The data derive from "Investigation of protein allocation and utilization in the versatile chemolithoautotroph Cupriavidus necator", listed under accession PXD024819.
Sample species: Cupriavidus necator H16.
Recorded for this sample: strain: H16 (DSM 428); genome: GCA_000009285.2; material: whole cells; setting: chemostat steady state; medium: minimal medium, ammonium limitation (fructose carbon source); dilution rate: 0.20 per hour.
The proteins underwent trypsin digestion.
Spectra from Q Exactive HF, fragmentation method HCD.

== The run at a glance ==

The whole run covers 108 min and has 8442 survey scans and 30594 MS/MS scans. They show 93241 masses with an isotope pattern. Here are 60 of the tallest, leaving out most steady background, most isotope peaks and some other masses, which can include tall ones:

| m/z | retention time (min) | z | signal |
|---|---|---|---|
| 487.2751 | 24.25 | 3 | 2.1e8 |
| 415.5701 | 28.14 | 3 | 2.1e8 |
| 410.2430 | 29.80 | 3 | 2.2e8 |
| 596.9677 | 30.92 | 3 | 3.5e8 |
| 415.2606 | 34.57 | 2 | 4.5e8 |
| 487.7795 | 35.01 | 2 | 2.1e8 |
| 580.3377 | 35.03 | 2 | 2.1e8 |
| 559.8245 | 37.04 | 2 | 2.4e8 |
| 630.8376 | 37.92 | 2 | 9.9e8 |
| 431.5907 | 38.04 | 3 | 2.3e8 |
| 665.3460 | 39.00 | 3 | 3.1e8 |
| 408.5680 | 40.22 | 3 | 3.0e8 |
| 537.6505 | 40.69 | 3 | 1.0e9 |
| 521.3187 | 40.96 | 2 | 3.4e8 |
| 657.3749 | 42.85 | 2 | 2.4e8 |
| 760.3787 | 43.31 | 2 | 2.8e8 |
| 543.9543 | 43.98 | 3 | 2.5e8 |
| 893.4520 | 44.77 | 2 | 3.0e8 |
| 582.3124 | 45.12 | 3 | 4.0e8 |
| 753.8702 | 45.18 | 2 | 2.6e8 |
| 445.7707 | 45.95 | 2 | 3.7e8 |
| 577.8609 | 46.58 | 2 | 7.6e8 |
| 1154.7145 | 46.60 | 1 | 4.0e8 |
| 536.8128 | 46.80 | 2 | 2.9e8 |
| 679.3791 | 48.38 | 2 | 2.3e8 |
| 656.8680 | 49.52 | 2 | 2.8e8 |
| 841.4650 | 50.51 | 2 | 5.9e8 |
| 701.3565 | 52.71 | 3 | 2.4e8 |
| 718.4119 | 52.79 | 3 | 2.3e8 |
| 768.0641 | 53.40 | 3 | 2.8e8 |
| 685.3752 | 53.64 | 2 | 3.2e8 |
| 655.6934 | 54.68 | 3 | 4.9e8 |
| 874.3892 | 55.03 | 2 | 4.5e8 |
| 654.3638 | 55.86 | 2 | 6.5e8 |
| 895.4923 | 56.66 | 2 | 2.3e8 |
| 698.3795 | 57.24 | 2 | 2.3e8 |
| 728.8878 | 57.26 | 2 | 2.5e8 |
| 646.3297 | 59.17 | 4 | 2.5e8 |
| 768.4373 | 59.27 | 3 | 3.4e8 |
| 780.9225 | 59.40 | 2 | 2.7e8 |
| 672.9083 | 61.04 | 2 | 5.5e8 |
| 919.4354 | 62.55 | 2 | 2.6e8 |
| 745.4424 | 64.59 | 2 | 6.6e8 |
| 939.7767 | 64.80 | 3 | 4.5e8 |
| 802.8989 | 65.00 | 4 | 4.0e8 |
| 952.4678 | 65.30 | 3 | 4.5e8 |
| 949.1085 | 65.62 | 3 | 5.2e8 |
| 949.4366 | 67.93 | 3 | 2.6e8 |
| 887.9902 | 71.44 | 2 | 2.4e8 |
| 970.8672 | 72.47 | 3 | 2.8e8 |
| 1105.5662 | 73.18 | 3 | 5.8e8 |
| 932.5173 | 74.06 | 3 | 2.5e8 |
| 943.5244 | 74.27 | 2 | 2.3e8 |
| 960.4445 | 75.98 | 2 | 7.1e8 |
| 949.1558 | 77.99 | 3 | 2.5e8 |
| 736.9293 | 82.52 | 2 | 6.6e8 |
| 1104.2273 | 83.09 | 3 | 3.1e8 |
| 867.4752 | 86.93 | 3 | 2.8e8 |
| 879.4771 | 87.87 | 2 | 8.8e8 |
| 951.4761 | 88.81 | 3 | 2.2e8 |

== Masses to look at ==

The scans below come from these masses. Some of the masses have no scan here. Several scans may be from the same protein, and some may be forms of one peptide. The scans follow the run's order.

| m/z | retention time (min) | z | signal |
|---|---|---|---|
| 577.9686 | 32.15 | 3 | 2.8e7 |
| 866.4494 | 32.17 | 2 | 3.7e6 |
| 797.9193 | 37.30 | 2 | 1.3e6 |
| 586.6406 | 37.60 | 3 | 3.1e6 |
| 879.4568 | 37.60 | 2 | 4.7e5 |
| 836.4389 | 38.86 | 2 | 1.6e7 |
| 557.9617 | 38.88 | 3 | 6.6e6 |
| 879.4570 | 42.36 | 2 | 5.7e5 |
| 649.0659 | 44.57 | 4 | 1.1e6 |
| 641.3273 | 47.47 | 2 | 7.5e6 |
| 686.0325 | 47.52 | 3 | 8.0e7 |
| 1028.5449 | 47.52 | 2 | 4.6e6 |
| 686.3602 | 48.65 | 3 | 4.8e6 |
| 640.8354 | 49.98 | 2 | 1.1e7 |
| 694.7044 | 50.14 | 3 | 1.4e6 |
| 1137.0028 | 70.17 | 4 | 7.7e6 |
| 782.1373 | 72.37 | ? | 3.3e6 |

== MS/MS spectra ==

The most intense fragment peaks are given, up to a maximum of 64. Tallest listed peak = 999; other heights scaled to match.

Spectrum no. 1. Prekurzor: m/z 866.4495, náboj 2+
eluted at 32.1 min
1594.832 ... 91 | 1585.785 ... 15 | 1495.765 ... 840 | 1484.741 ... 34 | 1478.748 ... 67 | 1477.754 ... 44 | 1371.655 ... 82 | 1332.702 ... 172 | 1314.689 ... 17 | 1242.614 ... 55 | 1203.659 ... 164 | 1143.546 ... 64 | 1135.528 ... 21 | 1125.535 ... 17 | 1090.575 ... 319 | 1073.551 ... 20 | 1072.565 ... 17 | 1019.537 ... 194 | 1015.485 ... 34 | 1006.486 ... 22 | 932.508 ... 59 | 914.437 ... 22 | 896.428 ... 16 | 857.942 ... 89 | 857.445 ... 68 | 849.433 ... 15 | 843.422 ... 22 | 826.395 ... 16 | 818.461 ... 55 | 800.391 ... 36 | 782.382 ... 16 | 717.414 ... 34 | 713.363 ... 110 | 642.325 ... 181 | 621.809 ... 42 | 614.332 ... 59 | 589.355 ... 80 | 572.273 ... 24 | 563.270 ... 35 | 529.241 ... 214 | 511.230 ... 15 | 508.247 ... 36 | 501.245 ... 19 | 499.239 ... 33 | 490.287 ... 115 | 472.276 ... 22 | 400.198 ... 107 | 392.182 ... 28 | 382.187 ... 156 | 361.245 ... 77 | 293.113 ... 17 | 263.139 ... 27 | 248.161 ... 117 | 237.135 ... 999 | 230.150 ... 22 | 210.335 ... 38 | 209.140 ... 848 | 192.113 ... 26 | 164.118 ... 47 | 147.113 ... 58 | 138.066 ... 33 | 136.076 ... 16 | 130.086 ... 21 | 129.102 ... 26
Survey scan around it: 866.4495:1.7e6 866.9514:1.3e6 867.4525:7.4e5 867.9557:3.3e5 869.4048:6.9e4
Interpreted peaks: 129.10 [y1-H2O]; 130.09 [y1-NH3]; 136.08 [imm(Y)]; 147.11 [y1]; 209.14 [a2]; 230.15 [y2-H2O]; 237.14 [b2]; 248.16 [y2]; 263.14 [internal VY]; 293.11 [internal YE]; 361.25 [y3]; 382.19 [b3-H2O]; 392.18 [internal VYE]; 400.20 [b3]; 472.28 [y4-H2O]; 490.29 [y4]; 499.24 [b9-H2O^2]; 501.25 [a4]; 508.25 [b9^2]; 511.23 [b4-H2O]; 529.24 [b4]; 563.27 [b10-H2O^2]; 572.27 [b10^2]; 589.36 [y5]; 614.33 [a5]; 621.81 [b11^2]; 642.33 [b5]; 713.36 [b6]; 717.41 [y6]; 782.38 [b7-H2O]; 800.39 [b7]; 818.46 [y7]; 857.45 [p-H2O^2]; 857.94 [p-NH3^2]; 896.43 [b8-H2O]; 914.44 [b8]; 932.51 [y8]; 1015.49 [b9]; 1019.54 [y9]; 1072.57 [y10-H2O]; 1073.55 [y10-NH3]; 1090.58 [y10]; 1125.54 [b10-H2O]; 1143.55 [b10]; 1203.66 [y11]; 1242.61 [b11]; 1314.69 [y12-H2O]; 1332.70 [y12]; 1371.66 [b12]; 1477.75 [y13-H2O]; 1478.75 [y13-NH3]; 1484.74 [b13]; 1495.77 [y13]; 1585.79 [b14]; 1594.83 [y14]
Leading candidate: HVYEIASNTQVELTK
How sure: high, 99%
Alternative assignments: none in contention

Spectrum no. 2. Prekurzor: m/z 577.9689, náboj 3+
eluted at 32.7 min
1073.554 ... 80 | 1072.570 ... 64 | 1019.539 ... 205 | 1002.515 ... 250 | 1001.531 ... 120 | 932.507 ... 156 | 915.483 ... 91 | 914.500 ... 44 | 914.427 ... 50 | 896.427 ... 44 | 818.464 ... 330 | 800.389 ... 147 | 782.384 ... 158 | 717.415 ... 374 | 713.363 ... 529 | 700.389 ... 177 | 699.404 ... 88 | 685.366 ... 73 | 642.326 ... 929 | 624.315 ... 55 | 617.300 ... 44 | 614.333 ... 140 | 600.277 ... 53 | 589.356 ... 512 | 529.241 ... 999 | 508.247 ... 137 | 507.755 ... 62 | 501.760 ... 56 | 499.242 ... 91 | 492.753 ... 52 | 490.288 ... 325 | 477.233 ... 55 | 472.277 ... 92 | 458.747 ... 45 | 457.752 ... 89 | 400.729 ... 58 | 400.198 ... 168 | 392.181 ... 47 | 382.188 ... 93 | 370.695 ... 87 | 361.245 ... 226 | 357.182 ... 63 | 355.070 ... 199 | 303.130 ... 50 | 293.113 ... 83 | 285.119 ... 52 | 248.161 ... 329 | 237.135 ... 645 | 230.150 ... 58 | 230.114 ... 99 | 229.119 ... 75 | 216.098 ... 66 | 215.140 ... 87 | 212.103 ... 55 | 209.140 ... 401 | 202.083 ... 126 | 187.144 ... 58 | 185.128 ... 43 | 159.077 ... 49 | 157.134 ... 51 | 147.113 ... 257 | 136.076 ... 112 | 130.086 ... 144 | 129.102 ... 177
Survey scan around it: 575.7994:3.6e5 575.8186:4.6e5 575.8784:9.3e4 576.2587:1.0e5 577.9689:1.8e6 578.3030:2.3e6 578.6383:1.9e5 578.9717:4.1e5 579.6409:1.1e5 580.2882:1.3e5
The same neutral mass as scan 1, at another charge. The peaks in common include scan 1's y2, y3, y4, y5, y6, y7, y8 and y9.
Interpreted peaks: 129.10 [y1-H2O]; 130.09 [y1-NH3]; 136.08 [imm(Y)]; 147.11 [y1]; 157.13 [internal IA-CO]; 159.08 [internal AS]; 185.13 [internal IA]; 187.14 [internal LT-CO]; 202.08 [internal SN]; 209.14 [a2]; 212.10 [internal TQ-H2O]; 215.14 [internal LT]; 216.10 [internal NT]; 229.12 [internal VE]; 230.11 [internal TQ]; 230.15 [y2-H2O]; 237.14 [b2]; 248.16 [y2]; 285.12 [internal SNT-H2O]; 293.11 [internal YE]; 303.13 [internal SNT]; 357.18 [b6^2]; 361.25 [y3]; 382.19 [b3-H2O]; 392.18 [internal VYE]; 400.20 [b3]; 400.73 [y7-H2O^2]; 457.75 [y8-H2O^2]; 472.28 [y4-H2O]; 477.23 [internal YEIA]; 490.29 [y4]; 499.24 [b9-H2O^2]; 501.76 [y9-NH3^2]; 508.25 [b9^2]; 529.24 [b4]; 589.36 [y5]; 614.33 [a5]; 624.32 [b5-H2O]; 642.33 [b5]; 685.37 [a6]; 699.40 [y6-H2O]; 700.39 [y6-NH3]; 713.36 [b6]; 717.42 [y6]; 782.38 [b7-H2O]; 800.39 [b7]; 818.46 [y7]; 896.43 [b8-H2O]; 914.50 [y8-H2O]; 915.48 [y8-NH3]; 932.51 [y8]; 1001.53 [y9-H2O]; 1002.52 [y9-NH3]; 1019.54 [y9]; 1072.57 [y10-H2O]; 1073.55 [y10-NH3]
Leading candidate: HVYEIASNTQVELTK
How sure: high, 99%
Alternative assignments: none in contention

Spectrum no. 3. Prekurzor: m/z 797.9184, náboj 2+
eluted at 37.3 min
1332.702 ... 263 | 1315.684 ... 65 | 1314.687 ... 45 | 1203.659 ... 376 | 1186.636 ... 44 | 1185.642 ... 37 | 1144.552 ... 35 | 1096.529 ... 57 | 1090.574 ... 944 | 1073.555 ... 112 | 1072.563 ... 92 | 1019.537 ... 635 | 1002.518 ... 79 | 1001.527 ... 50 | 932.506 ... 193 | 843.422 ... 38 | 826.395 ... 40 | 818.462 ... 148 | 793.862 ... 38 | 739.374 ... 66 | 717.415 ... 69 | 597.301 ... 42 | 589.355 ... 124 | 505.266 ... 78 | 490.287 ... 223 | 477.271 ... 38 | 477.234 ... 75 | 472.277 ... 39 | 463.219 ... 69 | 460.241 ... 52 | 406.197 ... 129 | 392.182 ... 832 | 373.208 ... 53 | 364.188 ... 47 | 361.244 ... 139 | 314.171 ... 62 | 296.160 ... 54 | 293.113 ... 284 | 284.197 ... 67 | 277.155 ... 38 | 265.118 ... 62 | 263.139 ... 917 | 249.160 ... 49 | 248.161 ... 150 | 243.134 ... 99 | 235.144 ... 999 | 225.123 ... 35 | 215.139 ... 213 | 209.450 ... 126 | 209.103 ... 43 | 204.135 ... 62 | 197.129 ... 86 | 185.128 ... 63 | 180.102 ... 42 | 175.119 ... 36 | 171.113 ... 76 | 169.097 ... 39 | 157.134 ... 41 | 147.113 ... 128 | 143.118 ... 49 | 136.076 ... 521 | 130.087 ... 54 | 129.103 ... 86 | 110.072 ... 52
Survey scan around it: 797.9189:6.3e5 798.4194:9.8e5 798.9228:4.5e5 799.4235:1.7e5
Relative to scan 1, the neutral mass is about 137.06 Da lighter. Shared peaks include that scan's y5, y6, y7, y8, y9, y10, y11 and y12. Moved by the same mass: that scan's b3 to 263.14 (b2 here), b4 to 392.18 (b3 here), b5 to 505.27 (b4 here).
Interpreted peaks: 129.10 [y1-H2O]; 130.09 [y1-NH3]; 136.08 [imm(Y)]; 147.11 [y1]; 157.13 [internal IA-CO]; 185.13 [internal IA]; 197.13 [internal LT-H2O]; 215.14 [internal LT]; 225.12 [internal EI-H2O]; 235.14 [a2]; 243.13 [internal EI]; 248.16 [y2]; 263.14 [b2]; 265.12 [internal YE-CO]; 293.11 [internal YE]; 296.16 [internal EIA-H2O]; 314.17 [internal EIA]; 361.24 [y3]; 364.19 [a3]; 392.18 [b3]; 406.20 [internal YEI]; 472.28 [y4-H2O]; 477.23 [internal YEIA]; 477.27 [a4]; 490.29 [y4]; 505.27 [b4]; 589.36 [y5]; 717.42 [y6]; 739.37 [y13-H2O^2]; 818.46 [y7]; 932.51 [y8]; 1001.53 [y9-H2O]; 1002.52 [y9-NH3]; 1019.54 [y9]; 1072.56 [y10-H2O]; 1073.56 [y10-NH3]; 1090.57 [y10]; 1185.64 [y11-H2O]; 1186.64 [y11-NH3]; 1203.66 [y11]; 1314.69 [y12-H2O]; 1315.68 [y12-NH3]; 1332.70 [y12]
Leading candidate: VYEIASNTQVELTK
How sure: high, 99%
Alternative assignments: none in contention

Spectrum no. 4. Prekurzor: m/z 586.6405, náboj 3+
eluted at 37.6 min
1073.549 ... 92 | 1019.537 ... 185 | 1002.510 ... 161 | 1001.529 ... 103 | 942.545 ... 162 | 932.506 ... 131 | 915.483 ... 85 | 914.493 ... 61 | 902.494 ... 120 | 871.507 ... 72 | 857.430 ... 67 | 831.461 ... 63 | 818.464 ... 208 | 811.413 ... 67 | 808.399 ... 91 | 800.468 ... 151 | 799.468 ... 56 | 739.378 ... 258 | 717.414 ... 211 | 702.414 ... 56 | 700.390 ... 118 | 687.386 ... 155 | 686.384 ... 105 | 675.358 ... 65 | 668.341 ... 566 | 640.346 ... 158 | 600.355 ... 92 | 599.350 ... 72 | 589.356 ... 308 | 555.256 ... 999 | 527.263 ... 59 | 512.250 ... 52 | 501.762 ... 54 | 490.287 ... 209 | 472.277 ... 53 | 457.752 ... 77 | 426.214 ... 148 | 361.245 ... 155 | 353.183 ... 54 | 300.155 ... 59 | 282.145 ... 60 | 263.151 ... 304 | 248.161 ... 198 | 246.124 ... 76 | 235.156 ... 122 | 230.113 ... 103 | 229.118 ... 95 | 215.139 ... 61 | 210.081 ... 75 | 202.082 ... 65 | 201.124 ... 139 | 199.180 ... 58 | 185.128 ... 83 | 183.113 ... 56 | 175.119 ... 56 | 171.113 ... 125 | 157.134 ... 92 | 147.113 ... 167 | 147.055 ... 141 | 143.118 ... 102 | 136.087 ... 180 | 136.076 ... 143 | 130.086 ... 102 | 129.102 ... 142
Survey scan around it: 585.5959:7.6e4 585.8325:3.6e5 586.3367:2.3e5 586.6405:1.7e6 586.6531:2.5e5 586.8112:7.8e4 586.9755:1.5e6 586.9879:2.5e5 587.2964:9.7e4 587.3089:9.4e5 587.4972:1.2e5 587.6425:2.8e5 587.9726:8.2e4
Relative to scan 2, the neutral mass is about 26.01 Da heavier. The peaks in common include scan 2's y2, y3, y4, y5, y6, y7, y8 and y9. Shifted by that mass: scan 2's b2 to 263.15, b3 to 426.21, b4 to 555.26, b5 to 668.34, b6 to 739.38.
Interpreted peaks: 129.10 [y1-H2O]; 130.09 [y1-NH3]; 136.08 [imm(Y)]; 136.09 [a1]; 147.11 [y1]; 157.13 [internal IA-CO]; 185.13 [internal IA]; 201.12 [internal VE-CO]; 202.08 [internal SN]; 215.14 [internal LT]; 229.12 [internal VE]; 230.11 [internal TQ]; 235.16 [a2]; 248.16 [y2]; 263.15 [b2]; 361.25 [y3]; 426.21 [b3]; 457.75 [y8-H2O^2]; 472.28 [y4-H2O]; 490.29 [y4]; 501.76 [y9-NH3^2]; 512.25 [b9-H2O^2]; 527.26 [a4]; 555.26 [b4]; 589.36 [y5]; 640.35 [a5]; 668.34 [b5]; 700.39 [y6-NH3]; 717.41 [y6]; 739.38 [b6]; 808.40 [b7-H2O]; 818.46 [y7]; 914.49 [y8-H2O]; 915.48 [y8-NH3]; 932.51 [y8]; 1001.53 [y9-H2O]; 1002.51 [y9-NH3]; 1019.54 [y9]; 1073.55 [y10-NH3]
Leading candidate: (+26.02)-HVYEIASNTQVELTK
How sure: fairly high, 85%
Alternative assignments: another sequence or form (very low, 15%)

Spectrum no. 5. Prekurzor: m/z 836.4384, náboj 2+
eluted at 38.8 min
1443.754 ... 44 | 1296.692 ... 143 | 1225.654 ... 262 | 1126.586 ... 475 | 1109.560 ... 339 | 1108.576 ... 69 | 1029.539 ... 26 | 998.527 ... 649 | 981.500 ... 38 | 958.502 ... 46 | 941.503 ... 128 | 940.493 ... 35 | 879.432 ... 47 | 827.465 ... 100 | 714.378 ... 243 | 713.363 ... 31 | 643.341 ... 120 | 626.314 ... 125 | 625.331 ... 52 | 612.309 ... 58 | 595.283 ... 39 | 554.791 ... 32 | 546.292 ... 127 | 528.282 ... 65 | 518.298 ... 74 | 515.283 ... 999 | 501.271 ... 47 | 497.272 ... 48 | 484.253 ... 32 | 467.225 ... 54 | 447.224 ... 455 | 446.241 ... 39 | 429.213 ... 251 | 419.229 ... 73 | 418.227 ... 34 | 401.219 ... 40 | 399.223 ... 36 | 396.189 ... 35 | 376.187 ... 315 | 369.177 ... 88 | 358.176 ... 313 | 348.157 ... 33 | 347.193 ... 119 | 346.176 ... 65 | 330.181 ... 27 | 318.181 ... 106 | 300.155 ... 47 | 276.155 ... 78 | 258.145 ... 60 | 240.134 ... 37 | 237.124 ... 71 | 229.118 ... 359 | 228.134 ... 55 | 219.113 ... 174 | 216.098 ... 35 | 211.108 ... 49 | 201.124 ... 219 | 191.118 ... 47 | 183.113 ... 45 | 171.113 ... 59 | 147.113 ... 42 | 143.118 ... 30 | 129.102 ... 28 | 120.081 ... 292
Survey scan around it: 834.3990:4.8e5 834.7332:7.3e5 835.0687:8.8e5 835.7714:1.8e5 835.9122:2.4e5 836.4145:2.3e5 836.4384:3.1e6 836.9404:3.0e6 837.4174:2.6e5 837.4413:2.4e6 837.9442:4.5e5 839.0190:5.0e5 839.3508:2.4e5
Interpreted peaks: 120.08 [imm(F)]; 129.10 [y1-H2O]; 143.12 [internal AV-CO]; 147.11 [y1]; 171.11 [internal AV]; 191.12 [internal FA-CO]; 201.12 [a2]; 211.11 [b2-H2O]; 219.11 [internal FA]; 228.13 [internal VQ]; 229.12 [b2]; 240.13 [internal PAA]; 258.15 [y2-H2O]; 276.16 [y2]; 318.18 [internal VFA]; 347.19 [y3]; 358.18 [b3-H2O]; 369.18 [internal PAAE]; 376.19 [b3]; 418.23 [y4]; 419.23 [a4]; 429.21 [b4-H2O]; 446.24 [internal FAVQ]; 447.22 [b4]; 497.27 [y5-H2O]; 515.28 [y5]; 518.30 [a5]; 528.28 [b5-H2O]; 546.29 [b5]; 554.79 [y11-H2O^2]; 625.33 [y6-H2O]; 626.31 [y6-NH3]; 643.34 [y6]; 713.36 [b7-H2O]; 714.38 [y7]; 827.47 [y8]; 940.49 [b9-H2O]; 941.50 [y9]; 958.50 [b9]; 981.50 [y10-NH3]; 998.53 [y10]; 1029.54 [b10]; 1108.58 [y11-H2O]; 1109.56 [y11-NH3]; 1126.59 [y11]; 1225.65 [y12]; 1296.69 [y13]; 1443.75 [y14]
Leading candidate: EVFAVQGNLAQPAAEK
How sure: high, 99%
Alternative assignments: none in contention

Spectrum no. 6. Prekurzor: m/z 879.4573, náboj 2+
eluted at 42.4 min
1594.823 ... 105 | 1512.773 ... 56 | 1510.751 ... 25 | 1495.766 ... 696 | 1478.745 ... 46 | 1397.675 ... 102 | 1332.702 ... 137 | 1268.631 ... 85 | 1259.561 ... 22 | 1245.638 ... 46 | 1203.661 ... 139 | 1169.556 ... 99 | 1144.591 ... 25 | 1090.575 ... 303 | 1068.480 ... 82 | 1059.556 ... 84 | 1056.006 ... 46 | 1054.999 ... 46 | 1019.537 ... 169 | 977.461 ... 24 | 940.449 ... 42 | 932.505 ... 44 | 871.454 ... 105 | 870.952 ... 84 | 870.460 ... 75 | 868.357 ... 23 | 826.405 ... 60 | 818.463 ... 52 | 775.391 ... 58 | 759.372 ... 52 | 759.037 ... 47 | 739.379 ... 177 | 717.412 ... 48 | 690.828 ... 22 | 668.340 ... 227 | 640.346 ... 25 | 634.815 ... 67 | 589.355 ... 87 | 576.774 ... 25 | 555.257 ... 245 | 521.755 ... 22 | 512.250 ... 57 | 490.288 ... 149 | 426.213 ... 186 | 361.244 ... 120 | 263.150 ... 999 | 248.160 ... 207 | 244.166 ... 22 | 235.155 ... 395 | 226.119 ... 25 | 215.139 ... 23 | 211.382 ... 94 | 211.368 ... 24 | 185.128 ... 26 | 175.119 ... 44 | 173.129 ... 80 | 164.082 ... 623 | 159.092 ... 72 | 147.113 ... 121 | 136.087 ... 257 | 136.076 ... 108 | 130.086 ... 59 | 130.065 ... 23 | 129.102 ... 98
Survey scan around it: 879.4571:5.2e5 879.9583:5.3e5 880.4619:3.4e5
Same neutral mass as scan 4, in a different charge state, but 5 min later. Recurring here: scan 4's y2, y3, y4, y5, y6, y7, y8 and y9.
Interpreted peaks: 129.10 [y1-H2O]; 130.09 [y1-NH3]; 136.08 [imm(Y)]; 136.09 [a1]; 147.11 [y1]; 164.08 [b1]; 185.13 [internal IA]; 215.14 [internal LT]; 235.16 [a2]; 248.16 [y2]; 263.15 [b2]; 361.24 [y3]; 426.21 [b3]; 490.29 [y4]; 512.25 [b9-H2O^2]; 555.26 [b4]; 576.77 [b10-NH3^2]; 589.36 [y5]; 634.82 [b11^2]; 640.35 [a5]; 668.34 [b5]; 690.83 [b12-NH3^2]; 717.41 [y6]; 739.38 [b6]; 818.46 [y7]; 826.41 [b7]; 870.95 [p-NH3^2]; 871.45 [p-NH3^2 iso1]; 932.51 [y8]; 940.45 [b8]; 1019.54 [y9]; 1090.58 [y10]; 1169.56 [b10]; 1203.66 [y11]; 1268.63 [b11]; 1332.70 [y12]; 1397.68 [b12]; 1478.75 [y13-NH3]; 1495.77 [y13]; 1510.75 [b13]; 1594.82 [y14]
Leading candidate: (+26.02)-HVYEIASNTQVELTK
How sure: medium, 80%
Alternative assignments: another sequence or form (very low, 20%)

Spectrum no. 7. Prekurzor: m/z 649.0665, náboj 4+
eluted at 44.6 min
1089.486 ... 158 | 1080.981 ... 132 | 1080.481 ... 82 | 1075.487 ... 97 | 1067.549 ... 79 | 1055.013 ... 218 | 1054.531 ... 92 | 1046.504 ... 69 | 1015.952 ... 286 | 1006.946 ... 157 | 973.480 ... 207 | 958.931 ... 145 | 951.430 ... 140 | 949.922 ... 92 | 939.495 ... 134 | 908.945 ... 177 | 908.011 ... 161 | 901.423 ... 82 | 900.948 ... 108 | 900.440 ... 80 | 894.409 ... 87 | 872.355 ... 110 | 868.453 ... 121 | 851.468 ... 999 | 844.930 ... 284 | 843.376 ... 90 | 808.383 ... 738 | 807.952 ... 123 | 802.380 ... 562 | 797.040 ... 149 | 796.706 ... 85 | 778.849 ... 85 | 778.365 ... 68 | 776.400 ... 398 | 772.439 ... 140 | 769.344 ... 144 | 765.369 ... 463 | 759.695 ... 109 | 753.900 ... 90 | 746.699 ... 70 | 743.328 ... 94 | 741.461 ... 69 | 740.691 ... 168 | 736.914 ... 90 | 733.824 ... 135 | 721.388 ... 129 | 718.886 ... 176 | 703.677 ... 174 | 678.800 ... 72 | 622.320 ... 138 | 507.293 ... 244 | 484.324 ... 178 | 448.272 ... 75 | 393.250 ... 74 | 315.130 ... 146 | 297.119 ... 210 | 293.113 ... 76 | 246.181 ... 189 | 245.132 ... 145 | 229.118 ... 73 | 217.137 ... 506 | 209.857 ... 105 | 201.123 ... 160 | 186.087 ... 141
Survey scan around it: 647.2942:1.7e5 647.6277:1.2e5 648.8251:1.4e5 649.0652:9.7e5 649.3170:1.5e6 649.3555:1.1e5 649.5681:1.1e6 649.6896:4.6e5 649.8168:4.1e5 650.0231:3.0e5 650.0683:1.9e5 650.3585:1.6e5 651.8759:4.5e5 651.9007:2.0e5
Interpreted peaks: 246.18 [y2]; 297.12 [internal EGQ-H2O]; 315.13 [internal EGQ]; 393.25 [y3]; 507.29 [y4]; 622.32 [y5]; 703.68 [y17^3]; 718.89 [y12^2]; 721.39 [y6]; 765.37 [y19^3]; 776.40 [y13^2]; 808.38 [y20^3]; 844.93 [y14^2]; 868.45 [y7]; 900.44 [y15-NH3^2]; 900.95 [y15-NH3^2 iso1]; 939.50 [y8]; 973.48 [y16^2]; 1046.50 [y17-NH3^2]; 1055.01 [y17^2]; 1067.55 [y9]
Leading candidate: AVEGQYEQHN(+0.98)RNVQAFVDNFVK
How sure: medium, 75%
Alternative assignments: AVEGQYEQHNRN(+0.98)VQAFVDNFVK (very low, 20%)
The peaks do not settle the modification site.

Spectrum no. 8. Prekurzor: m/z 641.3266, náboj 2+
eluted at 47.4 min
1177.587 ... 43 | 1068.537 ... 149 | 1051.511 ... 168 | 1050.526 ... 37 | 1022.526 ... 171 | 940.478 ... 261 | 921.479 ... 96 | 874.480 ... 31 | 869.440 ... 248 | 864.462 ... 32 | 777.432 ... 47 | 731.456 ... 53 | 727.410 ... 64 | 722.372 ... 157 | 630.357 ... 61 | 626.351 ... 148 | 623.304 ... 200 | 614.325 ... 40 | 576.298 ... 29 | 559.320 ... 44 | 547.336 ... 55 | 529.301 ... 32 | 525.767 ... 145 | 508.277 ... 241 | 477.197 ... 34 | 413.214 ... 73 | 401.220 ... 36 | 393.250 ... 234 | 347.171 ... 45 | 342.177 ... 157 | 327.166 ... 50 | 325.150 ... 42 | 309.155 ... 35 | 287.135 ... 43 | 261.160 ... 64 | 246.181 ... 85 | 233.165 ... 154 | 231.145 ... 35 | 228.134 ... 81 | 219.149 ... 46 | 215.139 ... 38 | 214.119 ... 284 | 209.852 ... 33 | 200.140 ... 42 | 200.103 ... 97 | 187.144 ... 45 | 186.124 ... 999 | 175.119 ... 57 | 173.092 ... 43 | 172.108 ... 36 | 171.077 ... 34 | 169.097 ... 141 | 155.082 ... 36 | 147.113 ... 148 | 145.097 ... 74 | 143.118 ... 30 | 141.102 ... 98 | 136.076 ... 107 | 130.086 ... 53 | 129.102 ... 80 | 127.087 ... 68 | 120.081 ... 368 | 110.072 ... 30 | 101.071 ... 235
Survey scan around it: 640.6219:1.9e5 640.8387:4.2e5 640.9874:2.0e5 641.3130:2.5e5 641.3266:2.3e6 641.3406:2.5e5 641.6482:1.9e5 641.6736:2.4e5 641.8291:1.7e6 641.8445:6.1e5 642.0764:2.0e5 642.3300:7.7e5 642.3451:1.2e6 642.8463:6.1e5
Interpreted peaks: 101.07 [imm(Q)]; 120.08 [imm(F)]; 129.10 [y1-H2O]; 130.09 [y1-NH3]; 147.11 [y1]; 172.11 [internal QA-CO]; 186.12 [a2]; 200.10 [internal QA]; 200.14 [internal VQ-CO]; 214.12 [b2]; 228.13 [internal VQ]; 246.18 [y2]; 325.15 [b3-NH3]; 342.18 [b3]; 347.17 [internal QAF]; 393.25 [y3]; 413.21 [b4]; 477.20 [internal FVDN(+0.98)]; 508.28 [y4]; 525.77 [y9-H2O^2]; 623.30 [y5]; 722.37 [y6]; 869.44 [y7]; 940.48 [y8]; 1050.53 [y9-H2O]; 1051.51 [y9-NH3]; 1068.54 [y9]
Leading candidate: NVQAFVDN(+0.98)FVK
How sure: high, 99%
Alternative assignments: none in contention

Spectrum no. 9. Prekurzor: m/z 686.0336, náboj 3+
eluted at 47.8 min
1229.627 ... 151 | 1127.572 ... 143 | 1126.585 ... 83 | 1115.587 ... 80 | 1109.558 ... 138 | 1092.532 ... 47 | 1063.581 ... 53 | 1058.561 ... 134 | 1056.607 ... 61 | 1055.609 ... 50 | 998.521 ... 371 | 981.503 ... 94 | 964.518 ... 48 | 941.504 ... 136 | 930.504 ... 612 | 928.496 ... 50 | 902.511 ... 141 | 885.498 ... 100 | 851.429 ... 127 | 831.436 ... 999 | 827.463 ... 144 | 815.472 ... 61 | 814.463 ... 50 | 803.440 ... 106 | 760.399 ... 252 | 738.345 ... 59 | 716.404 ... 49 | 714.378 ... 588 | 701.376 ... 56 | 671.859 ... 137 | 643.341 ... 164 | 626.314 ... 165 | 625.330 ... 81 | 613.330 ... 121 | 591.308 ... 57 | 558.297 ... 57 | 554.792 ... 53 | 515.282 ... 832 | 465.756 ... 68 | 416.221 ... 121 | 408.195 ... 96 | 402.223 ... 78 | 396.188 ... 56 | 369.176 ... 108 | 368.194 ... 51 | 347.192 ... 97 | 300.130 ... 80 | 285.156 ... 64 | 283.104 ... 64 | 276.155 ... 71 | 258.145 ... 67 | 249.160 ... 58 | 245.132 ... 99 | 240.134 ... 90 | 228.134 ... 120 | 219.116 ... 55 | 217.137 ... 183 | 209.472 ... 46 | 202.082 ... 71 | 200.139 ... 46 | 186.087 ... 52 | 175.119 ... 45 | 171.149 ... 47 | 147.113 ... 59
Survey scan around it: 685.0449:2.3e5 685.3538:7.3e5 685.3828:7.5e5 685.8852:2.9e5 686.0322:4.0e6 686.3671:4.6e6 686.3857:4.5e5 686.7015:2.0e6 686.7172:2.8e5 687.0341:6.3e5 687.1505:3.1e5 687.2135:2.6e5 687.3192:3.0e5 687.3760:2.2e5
Compared with scan 5, this peptide measures about 384.22 Da heavier. Shared peaks include that scan's y3, y5, y6, y7, y8, y9, y10 and y11. Moved by the same mass: scan 5's b2 to 613.33 (b5 here), b3 to 760.40 (b6 here), b4 to 831.44 (b7 here), b5 to 930.50 (b8 here).
Interpreted peaks: 147.11 [y1]; 186.09 [internal QG]; 200.14 [internal VQ-CO]; 228.13 [internal VQ]; 240.13 [internal PAA]; 258.15 [y5^2]; 276.16 [y2]; 285.16 [internal VQG]; 300.13 [internal QGN]; 347.19 [y3]; 368.19 [b3-NH3]; 369.18 [internal PAAE]; 416.22 [b7^2]; 465.76 [b8^2]; 515.28 [y5]; 554.79 [y11-H2O^2]; 558.30 [b10^2]; 613.33 [b5]; 625.33 [y6-H2O]; 626.31 [y6-NH3]; 643.34 [y6]; 671.86 [b12^2]; 714.38 [y7]; 760.40 [b6]; 803.44 [a7]; 827.46 [y8]; 831.44 [b7]; 902.51 [a8]; 930.50 [b8]; 941.50 [y9]; 981.50 [y10-NH3]; 998.52 [y10]; 1058.56 [b9]; 1109.56 [y11-NH3]; 1115.59 [b10]; 1126.59 [y11]; 1229.63 [b11]
Leading candidate: DLREVFAVQGNLAQPAAEK
How sure: high, 99%
Alternative assignments: none in contention

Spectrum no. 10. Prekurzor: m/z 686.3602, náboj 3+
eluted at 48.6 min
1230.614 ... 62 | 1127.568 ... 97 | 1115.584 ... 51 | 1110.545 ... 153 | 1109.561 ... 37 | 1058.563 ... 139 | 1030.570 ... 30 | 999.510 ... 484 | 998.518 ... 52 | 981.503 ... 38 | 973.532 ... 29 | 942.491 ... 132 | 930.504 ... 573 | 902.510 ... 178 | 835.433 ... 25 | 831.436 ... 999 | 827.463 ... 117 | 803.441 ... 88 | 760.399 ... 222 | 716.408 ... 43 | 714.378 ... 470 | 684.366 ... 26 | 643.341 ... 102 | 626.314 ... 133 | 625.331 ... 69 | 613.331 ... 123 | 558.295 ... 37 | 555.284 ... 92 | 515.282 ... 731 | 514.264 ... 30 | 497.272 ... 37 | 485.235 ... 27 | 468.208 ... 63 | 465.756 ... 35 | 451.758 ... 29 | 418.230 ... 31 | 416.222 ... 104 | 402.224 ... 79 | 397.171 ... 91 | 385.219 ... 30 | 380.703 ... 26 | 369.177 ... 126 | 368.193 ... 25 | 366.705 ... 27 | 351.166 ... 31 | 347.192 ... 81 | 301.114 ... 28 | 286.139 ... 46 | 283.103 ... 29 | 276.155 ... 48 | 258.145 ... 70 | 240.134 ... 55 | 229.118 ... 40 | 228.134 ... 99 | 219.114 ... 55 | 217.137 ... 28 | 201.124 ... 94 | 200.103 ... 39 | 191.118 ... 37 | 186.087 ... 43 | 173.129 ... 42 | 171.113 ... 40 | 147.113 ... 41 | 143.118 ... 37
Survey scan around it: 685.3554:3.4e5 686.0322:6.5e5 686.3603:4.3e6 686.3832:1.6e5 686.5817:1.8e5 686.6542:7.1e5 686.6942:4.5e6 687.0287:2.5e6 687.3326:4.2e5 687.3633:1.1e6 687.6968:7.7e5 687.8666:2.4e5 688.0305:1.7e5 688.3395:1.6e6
Relative to scan 9, this peptide measures about 0.98 Da heavier. Recurring here: that scan's y1, y2, y3, y5, y5^2, y6, y7 and y8. Moved by the same mass: scan 9's b11 to 1230.61, y9 to 942.49, y10 to 999.51, y11 to 1127.57.
Interpreted peaks: 143.12 [internal AV-CO]; 147.11 [y1]; 171.11 [internal AV]; 186.09 [internal QG]; 191.12 [internal FA-CO]; 200.10 [internal AQ]; 201.12 [a2]; 219.11 [internal FA]; 228.13 [internal VQ]; 229.12 [b2]; 240.13 [internal PAA]; 258.15 [y5^2]; 276.16 [y2]; 286.14 [internal GN(+0.98)L]; 301.11 [internal QGN(+0.98)]; 347.19 [y3]; 368.19 [b3-NH3]; 369.18 [internal PAAE]; 380.70 [b6^2]; 385.22 [b3]; 416.22 [b7^2]; 418.23 [y4]; 465.76 [b8^2]; 497.27 [y5-H2O]; 514.26 [b4]; 515.28 [y5]; 555.28 [y11-H2O^2]; 558.30 [b10^2]; 613.33 [b5]; 625.33 [y6-H2O]; 626.31 [y6-NH3]; 643.34 [y6]; 714.38 [y7]; 760.40 [b6]; 803.44 [a7]; 827.46 [y8]; 831.44 [b7]; 902.51 [a8]; 930.50 [b8]; 942.49 [y9]; 981.50 [y10-H2O]; 999.51 [y10]; 1030.57 [a9]; 1058.56 [b9]; 1109.56 [y11-H2O]; 1110.55 [y11-NH3]; 1115.58 [b10]; 1127.57 [y11]; 1230.61 [b11]
Leading candidate: DLREVFAVQGN(+0.98)LAQPAAEK
How sure: high, 99%
Alternative assignments: none in contention

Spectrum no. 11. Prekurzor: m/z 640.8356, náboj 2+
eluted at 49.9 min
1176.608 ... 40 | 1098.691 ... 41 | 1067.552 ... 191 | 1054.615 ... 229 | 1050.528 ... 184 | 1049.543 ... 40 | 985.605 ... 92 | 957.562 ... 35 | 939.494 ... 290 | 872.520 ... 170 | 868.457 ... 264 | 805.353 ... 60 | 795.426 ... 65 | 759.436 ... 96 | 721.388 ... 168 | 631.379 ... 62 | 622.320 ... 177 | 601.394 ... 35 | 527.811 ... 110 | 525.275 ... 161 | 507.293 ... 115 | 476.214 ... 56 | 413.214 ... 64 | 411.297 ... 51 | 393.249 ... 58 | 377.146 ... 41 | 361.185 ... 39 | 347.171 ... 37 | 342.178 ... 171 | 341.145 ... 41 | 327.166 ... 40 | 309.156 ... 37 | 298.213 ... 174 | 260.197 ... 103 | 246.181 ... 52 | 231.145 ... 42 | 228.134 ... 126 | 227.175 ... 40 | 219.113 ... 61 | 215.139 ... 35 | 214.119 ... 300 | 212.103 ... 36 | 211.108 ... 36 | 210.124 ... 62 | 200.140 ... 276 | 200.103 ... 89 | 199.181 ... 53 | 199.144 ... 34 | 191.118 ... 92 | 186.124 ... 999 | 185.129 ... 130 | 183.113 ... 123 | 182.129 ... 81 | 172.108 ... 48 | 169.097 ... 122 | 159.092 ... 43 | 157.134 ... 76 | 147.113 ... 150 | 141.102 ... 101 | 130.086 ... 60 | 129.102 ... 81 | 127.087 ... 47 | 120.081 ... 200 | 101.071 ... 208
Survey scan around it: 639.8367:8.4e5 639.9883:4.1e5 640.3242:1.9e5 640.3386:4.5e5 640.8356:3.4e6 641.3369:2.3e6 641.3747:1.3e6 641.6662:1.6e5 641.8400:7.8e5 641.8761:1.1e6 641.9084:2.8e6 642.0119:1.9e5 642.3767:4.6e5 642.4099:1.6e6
Compared with scan 8, the neutral mass is about 0.98 Da lighter. Shared peaks include that scan's b2, b3, b4, y1, y2 and y3. Shifted by that mass: that scan's y4 to 507.29, y5 to 622.32, y6 to 721.39, y7 to 868.46, y8 to 939.49.
Interpreted peaks: 101.07 [imm(Q)]; 120.08 [imm(F)]; 129.10 [y1-H2O]; 130.09 [y1-NH3]; 147.11 [y1]; 172.11 [internal QA-CO]; 186.12 [a2]; 191.12 [internal AF-CO]; 200.10 [internal QA]; 200.14 [internal VQ-CO]; 214.12 [b2]; 219.11 [internal AF]; 228.13 [internal VQ]; 246.18 [y2]; 342.18 [b3]; 347.17 [internal QAF]; 361.19 [internal NFV]; 377.15 [internal DNF]; 393.25 [y3]; 413.21 [b4]; 476.21 [internal FVDN]; 507.29 [y4]; 525.28 [y9-H2O^2]; 622.32 [y5]; 721.39 [y6]; 868.46 [y7]; 939.49 [y8]; 1049.54 [y9-H2O]; 1050.53 [y9-NH3]; 1067.55 [y9]
Leading candidate: NVQAFVDNFVK
How sure: high, 99%
Alternative assignments: none in contention

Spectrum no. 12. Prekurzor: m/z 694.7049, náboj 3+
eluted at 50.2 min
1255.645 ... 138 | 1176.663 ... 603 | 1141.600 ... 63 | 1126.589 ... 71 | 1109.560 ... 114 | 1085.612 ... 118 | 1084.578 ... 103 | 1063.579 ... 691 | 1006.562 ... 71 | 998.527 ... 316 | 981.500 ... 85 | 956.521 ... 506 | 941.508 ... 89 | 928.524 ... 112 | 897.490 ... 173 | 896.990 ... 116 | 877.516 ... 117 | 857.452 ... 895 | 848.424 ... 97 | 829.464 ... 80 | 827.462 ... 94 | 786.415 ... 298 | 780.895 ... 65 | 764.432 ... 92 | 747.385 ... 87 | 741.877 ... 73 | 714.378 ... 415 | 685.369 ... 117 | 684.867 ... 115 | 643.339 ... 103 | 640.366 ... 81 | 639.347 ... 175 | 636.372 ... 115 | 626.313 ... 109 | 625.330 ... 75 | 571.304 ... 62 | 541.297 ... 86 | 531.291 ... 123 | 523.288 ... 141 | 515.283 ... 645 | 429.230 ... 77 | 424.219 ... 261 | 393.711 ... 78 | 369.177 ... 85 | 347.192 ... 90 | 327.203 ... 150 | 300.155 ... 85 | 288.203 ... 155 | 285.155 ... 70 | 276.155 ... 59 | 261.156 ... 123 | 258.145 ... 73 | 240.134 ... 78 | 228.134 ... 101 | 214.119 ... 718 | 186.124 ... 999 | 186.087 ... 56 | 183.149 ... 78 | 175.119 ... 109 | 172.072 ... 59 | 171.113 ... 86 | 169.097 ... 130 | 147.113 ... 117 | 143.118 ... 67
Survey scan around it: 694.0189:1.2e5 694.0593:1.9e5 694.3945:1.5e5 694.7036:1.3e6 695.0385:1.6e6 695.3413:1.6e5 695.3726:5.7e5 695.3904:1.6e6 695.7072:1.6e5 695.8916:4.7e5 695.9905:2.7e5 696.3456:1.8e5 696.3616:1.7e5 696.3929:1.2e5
Interpreted peaks: 143.12 [internal AV-CO]; 147.11 [y1]; 169.10 [internal PA]; 171.11 [internal AV]; 172.07 [internal GN]; 186.09 [internal QG]; 228.13 [internal VQ]; 240.13 [internal PAA]; 258.15 [y5^2]; 276.16 [y2]; 285.16 [internal VQG]; 347.19 [y3]; 369.18 [internal PAAE]; 393.71 [b6^2]; 429.23 [b7^2]; 515.28 [y5]; 571.30 [b10^2]; 625.33 [y6-H2O]; 626.31 [y6-NH3]; 639.35 [b5]; 643.34 [y6]; 684.87 [b12^2]; 685.37 [b12^2 iso1]; 714.38 [y7]; 786.42 [b6]; 827.46 [y8]; 857.45 [b7]; 928.52 [a8]; 941.51 [y9]; 956.52 [b8]; 981.50 [y10-NH3]; 998.53 [y10]; 1084.58 [b9]; 1109.56 [y11-NH3]; 1126.59 [y11]; 1141.60 [b10]; 1255.65 [b11]
Leading candidate: (+26.02)-DLREVFAVQGNLAQPAAEK
How sure: very low, 25%
Alternative assignments: another sequence or form (medium, 75%)

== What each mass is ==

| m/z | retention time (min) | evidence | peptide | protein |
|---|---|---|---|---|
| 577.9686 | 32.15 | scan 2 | HVYEIASNTQVELTK | phaP3 |
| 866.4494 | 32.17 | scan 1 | HVYEIASNTQVELTK | phaP3 |
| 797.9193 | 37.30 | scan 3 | VYEIASNTQVELTK | phaP3 |
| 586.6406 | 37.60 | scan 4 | (+26.02)-HVYEIASNTQVELTK | phaP3 |
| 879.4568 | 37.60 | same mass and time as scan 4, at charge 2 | (+26.02)-HVYEIASNTQVELTK | phaP3 |
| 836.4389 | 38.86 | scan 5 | EVFAVQGNLAQPAAEK | phaP3 |
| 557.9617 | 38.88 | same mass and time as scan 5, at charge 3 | EVFAVQGNLAQPAAEK | phaP3 |
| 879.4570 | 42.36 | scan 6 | (+26.02)-HVYEIASNTQVELTK (uncertain) | phaP3, if the peptide is right |
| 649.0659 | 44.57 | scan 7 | AVEGQYEQHN(+0.98)RNVQAFVDNFVK (site uncertain) | phaP3 |
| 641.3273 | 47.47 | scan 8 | NVQAFVDN(+0.98)FVK | phaP3 |
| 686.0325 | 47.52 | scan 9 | DLREVFAVQGNLAQPAAEK | phaP3 |
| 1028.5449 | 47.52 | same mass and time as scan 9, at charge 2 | DLREVFAVQGNLAQPAAEK | phaP3 |
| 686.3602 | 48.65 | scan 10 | DLREVFAVQGN(+0.98)LAQPAAEK | phaP3 |
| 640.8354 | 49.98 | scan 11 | NVQAFVDNFVK | phaP3 |
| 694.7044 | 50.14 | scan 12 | (+26.02)-DLREVFAVQGNLAQPAAEK (only a guess) | phaP3, if the peptide is right |
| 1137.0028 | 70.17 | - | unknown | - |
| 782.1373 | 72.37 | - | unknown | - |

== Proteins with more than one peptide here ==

- Scans 1, 2, 3, 4, 5, 7, 8, 9, 10 and 11: 6 peptides of Phasin (PHA-granule associated protein) (phaP3, Q0K9Q2). These scans cover residues 61-79 and 86-122 of its 185 residues. Scans 6 and 12 may belong here too.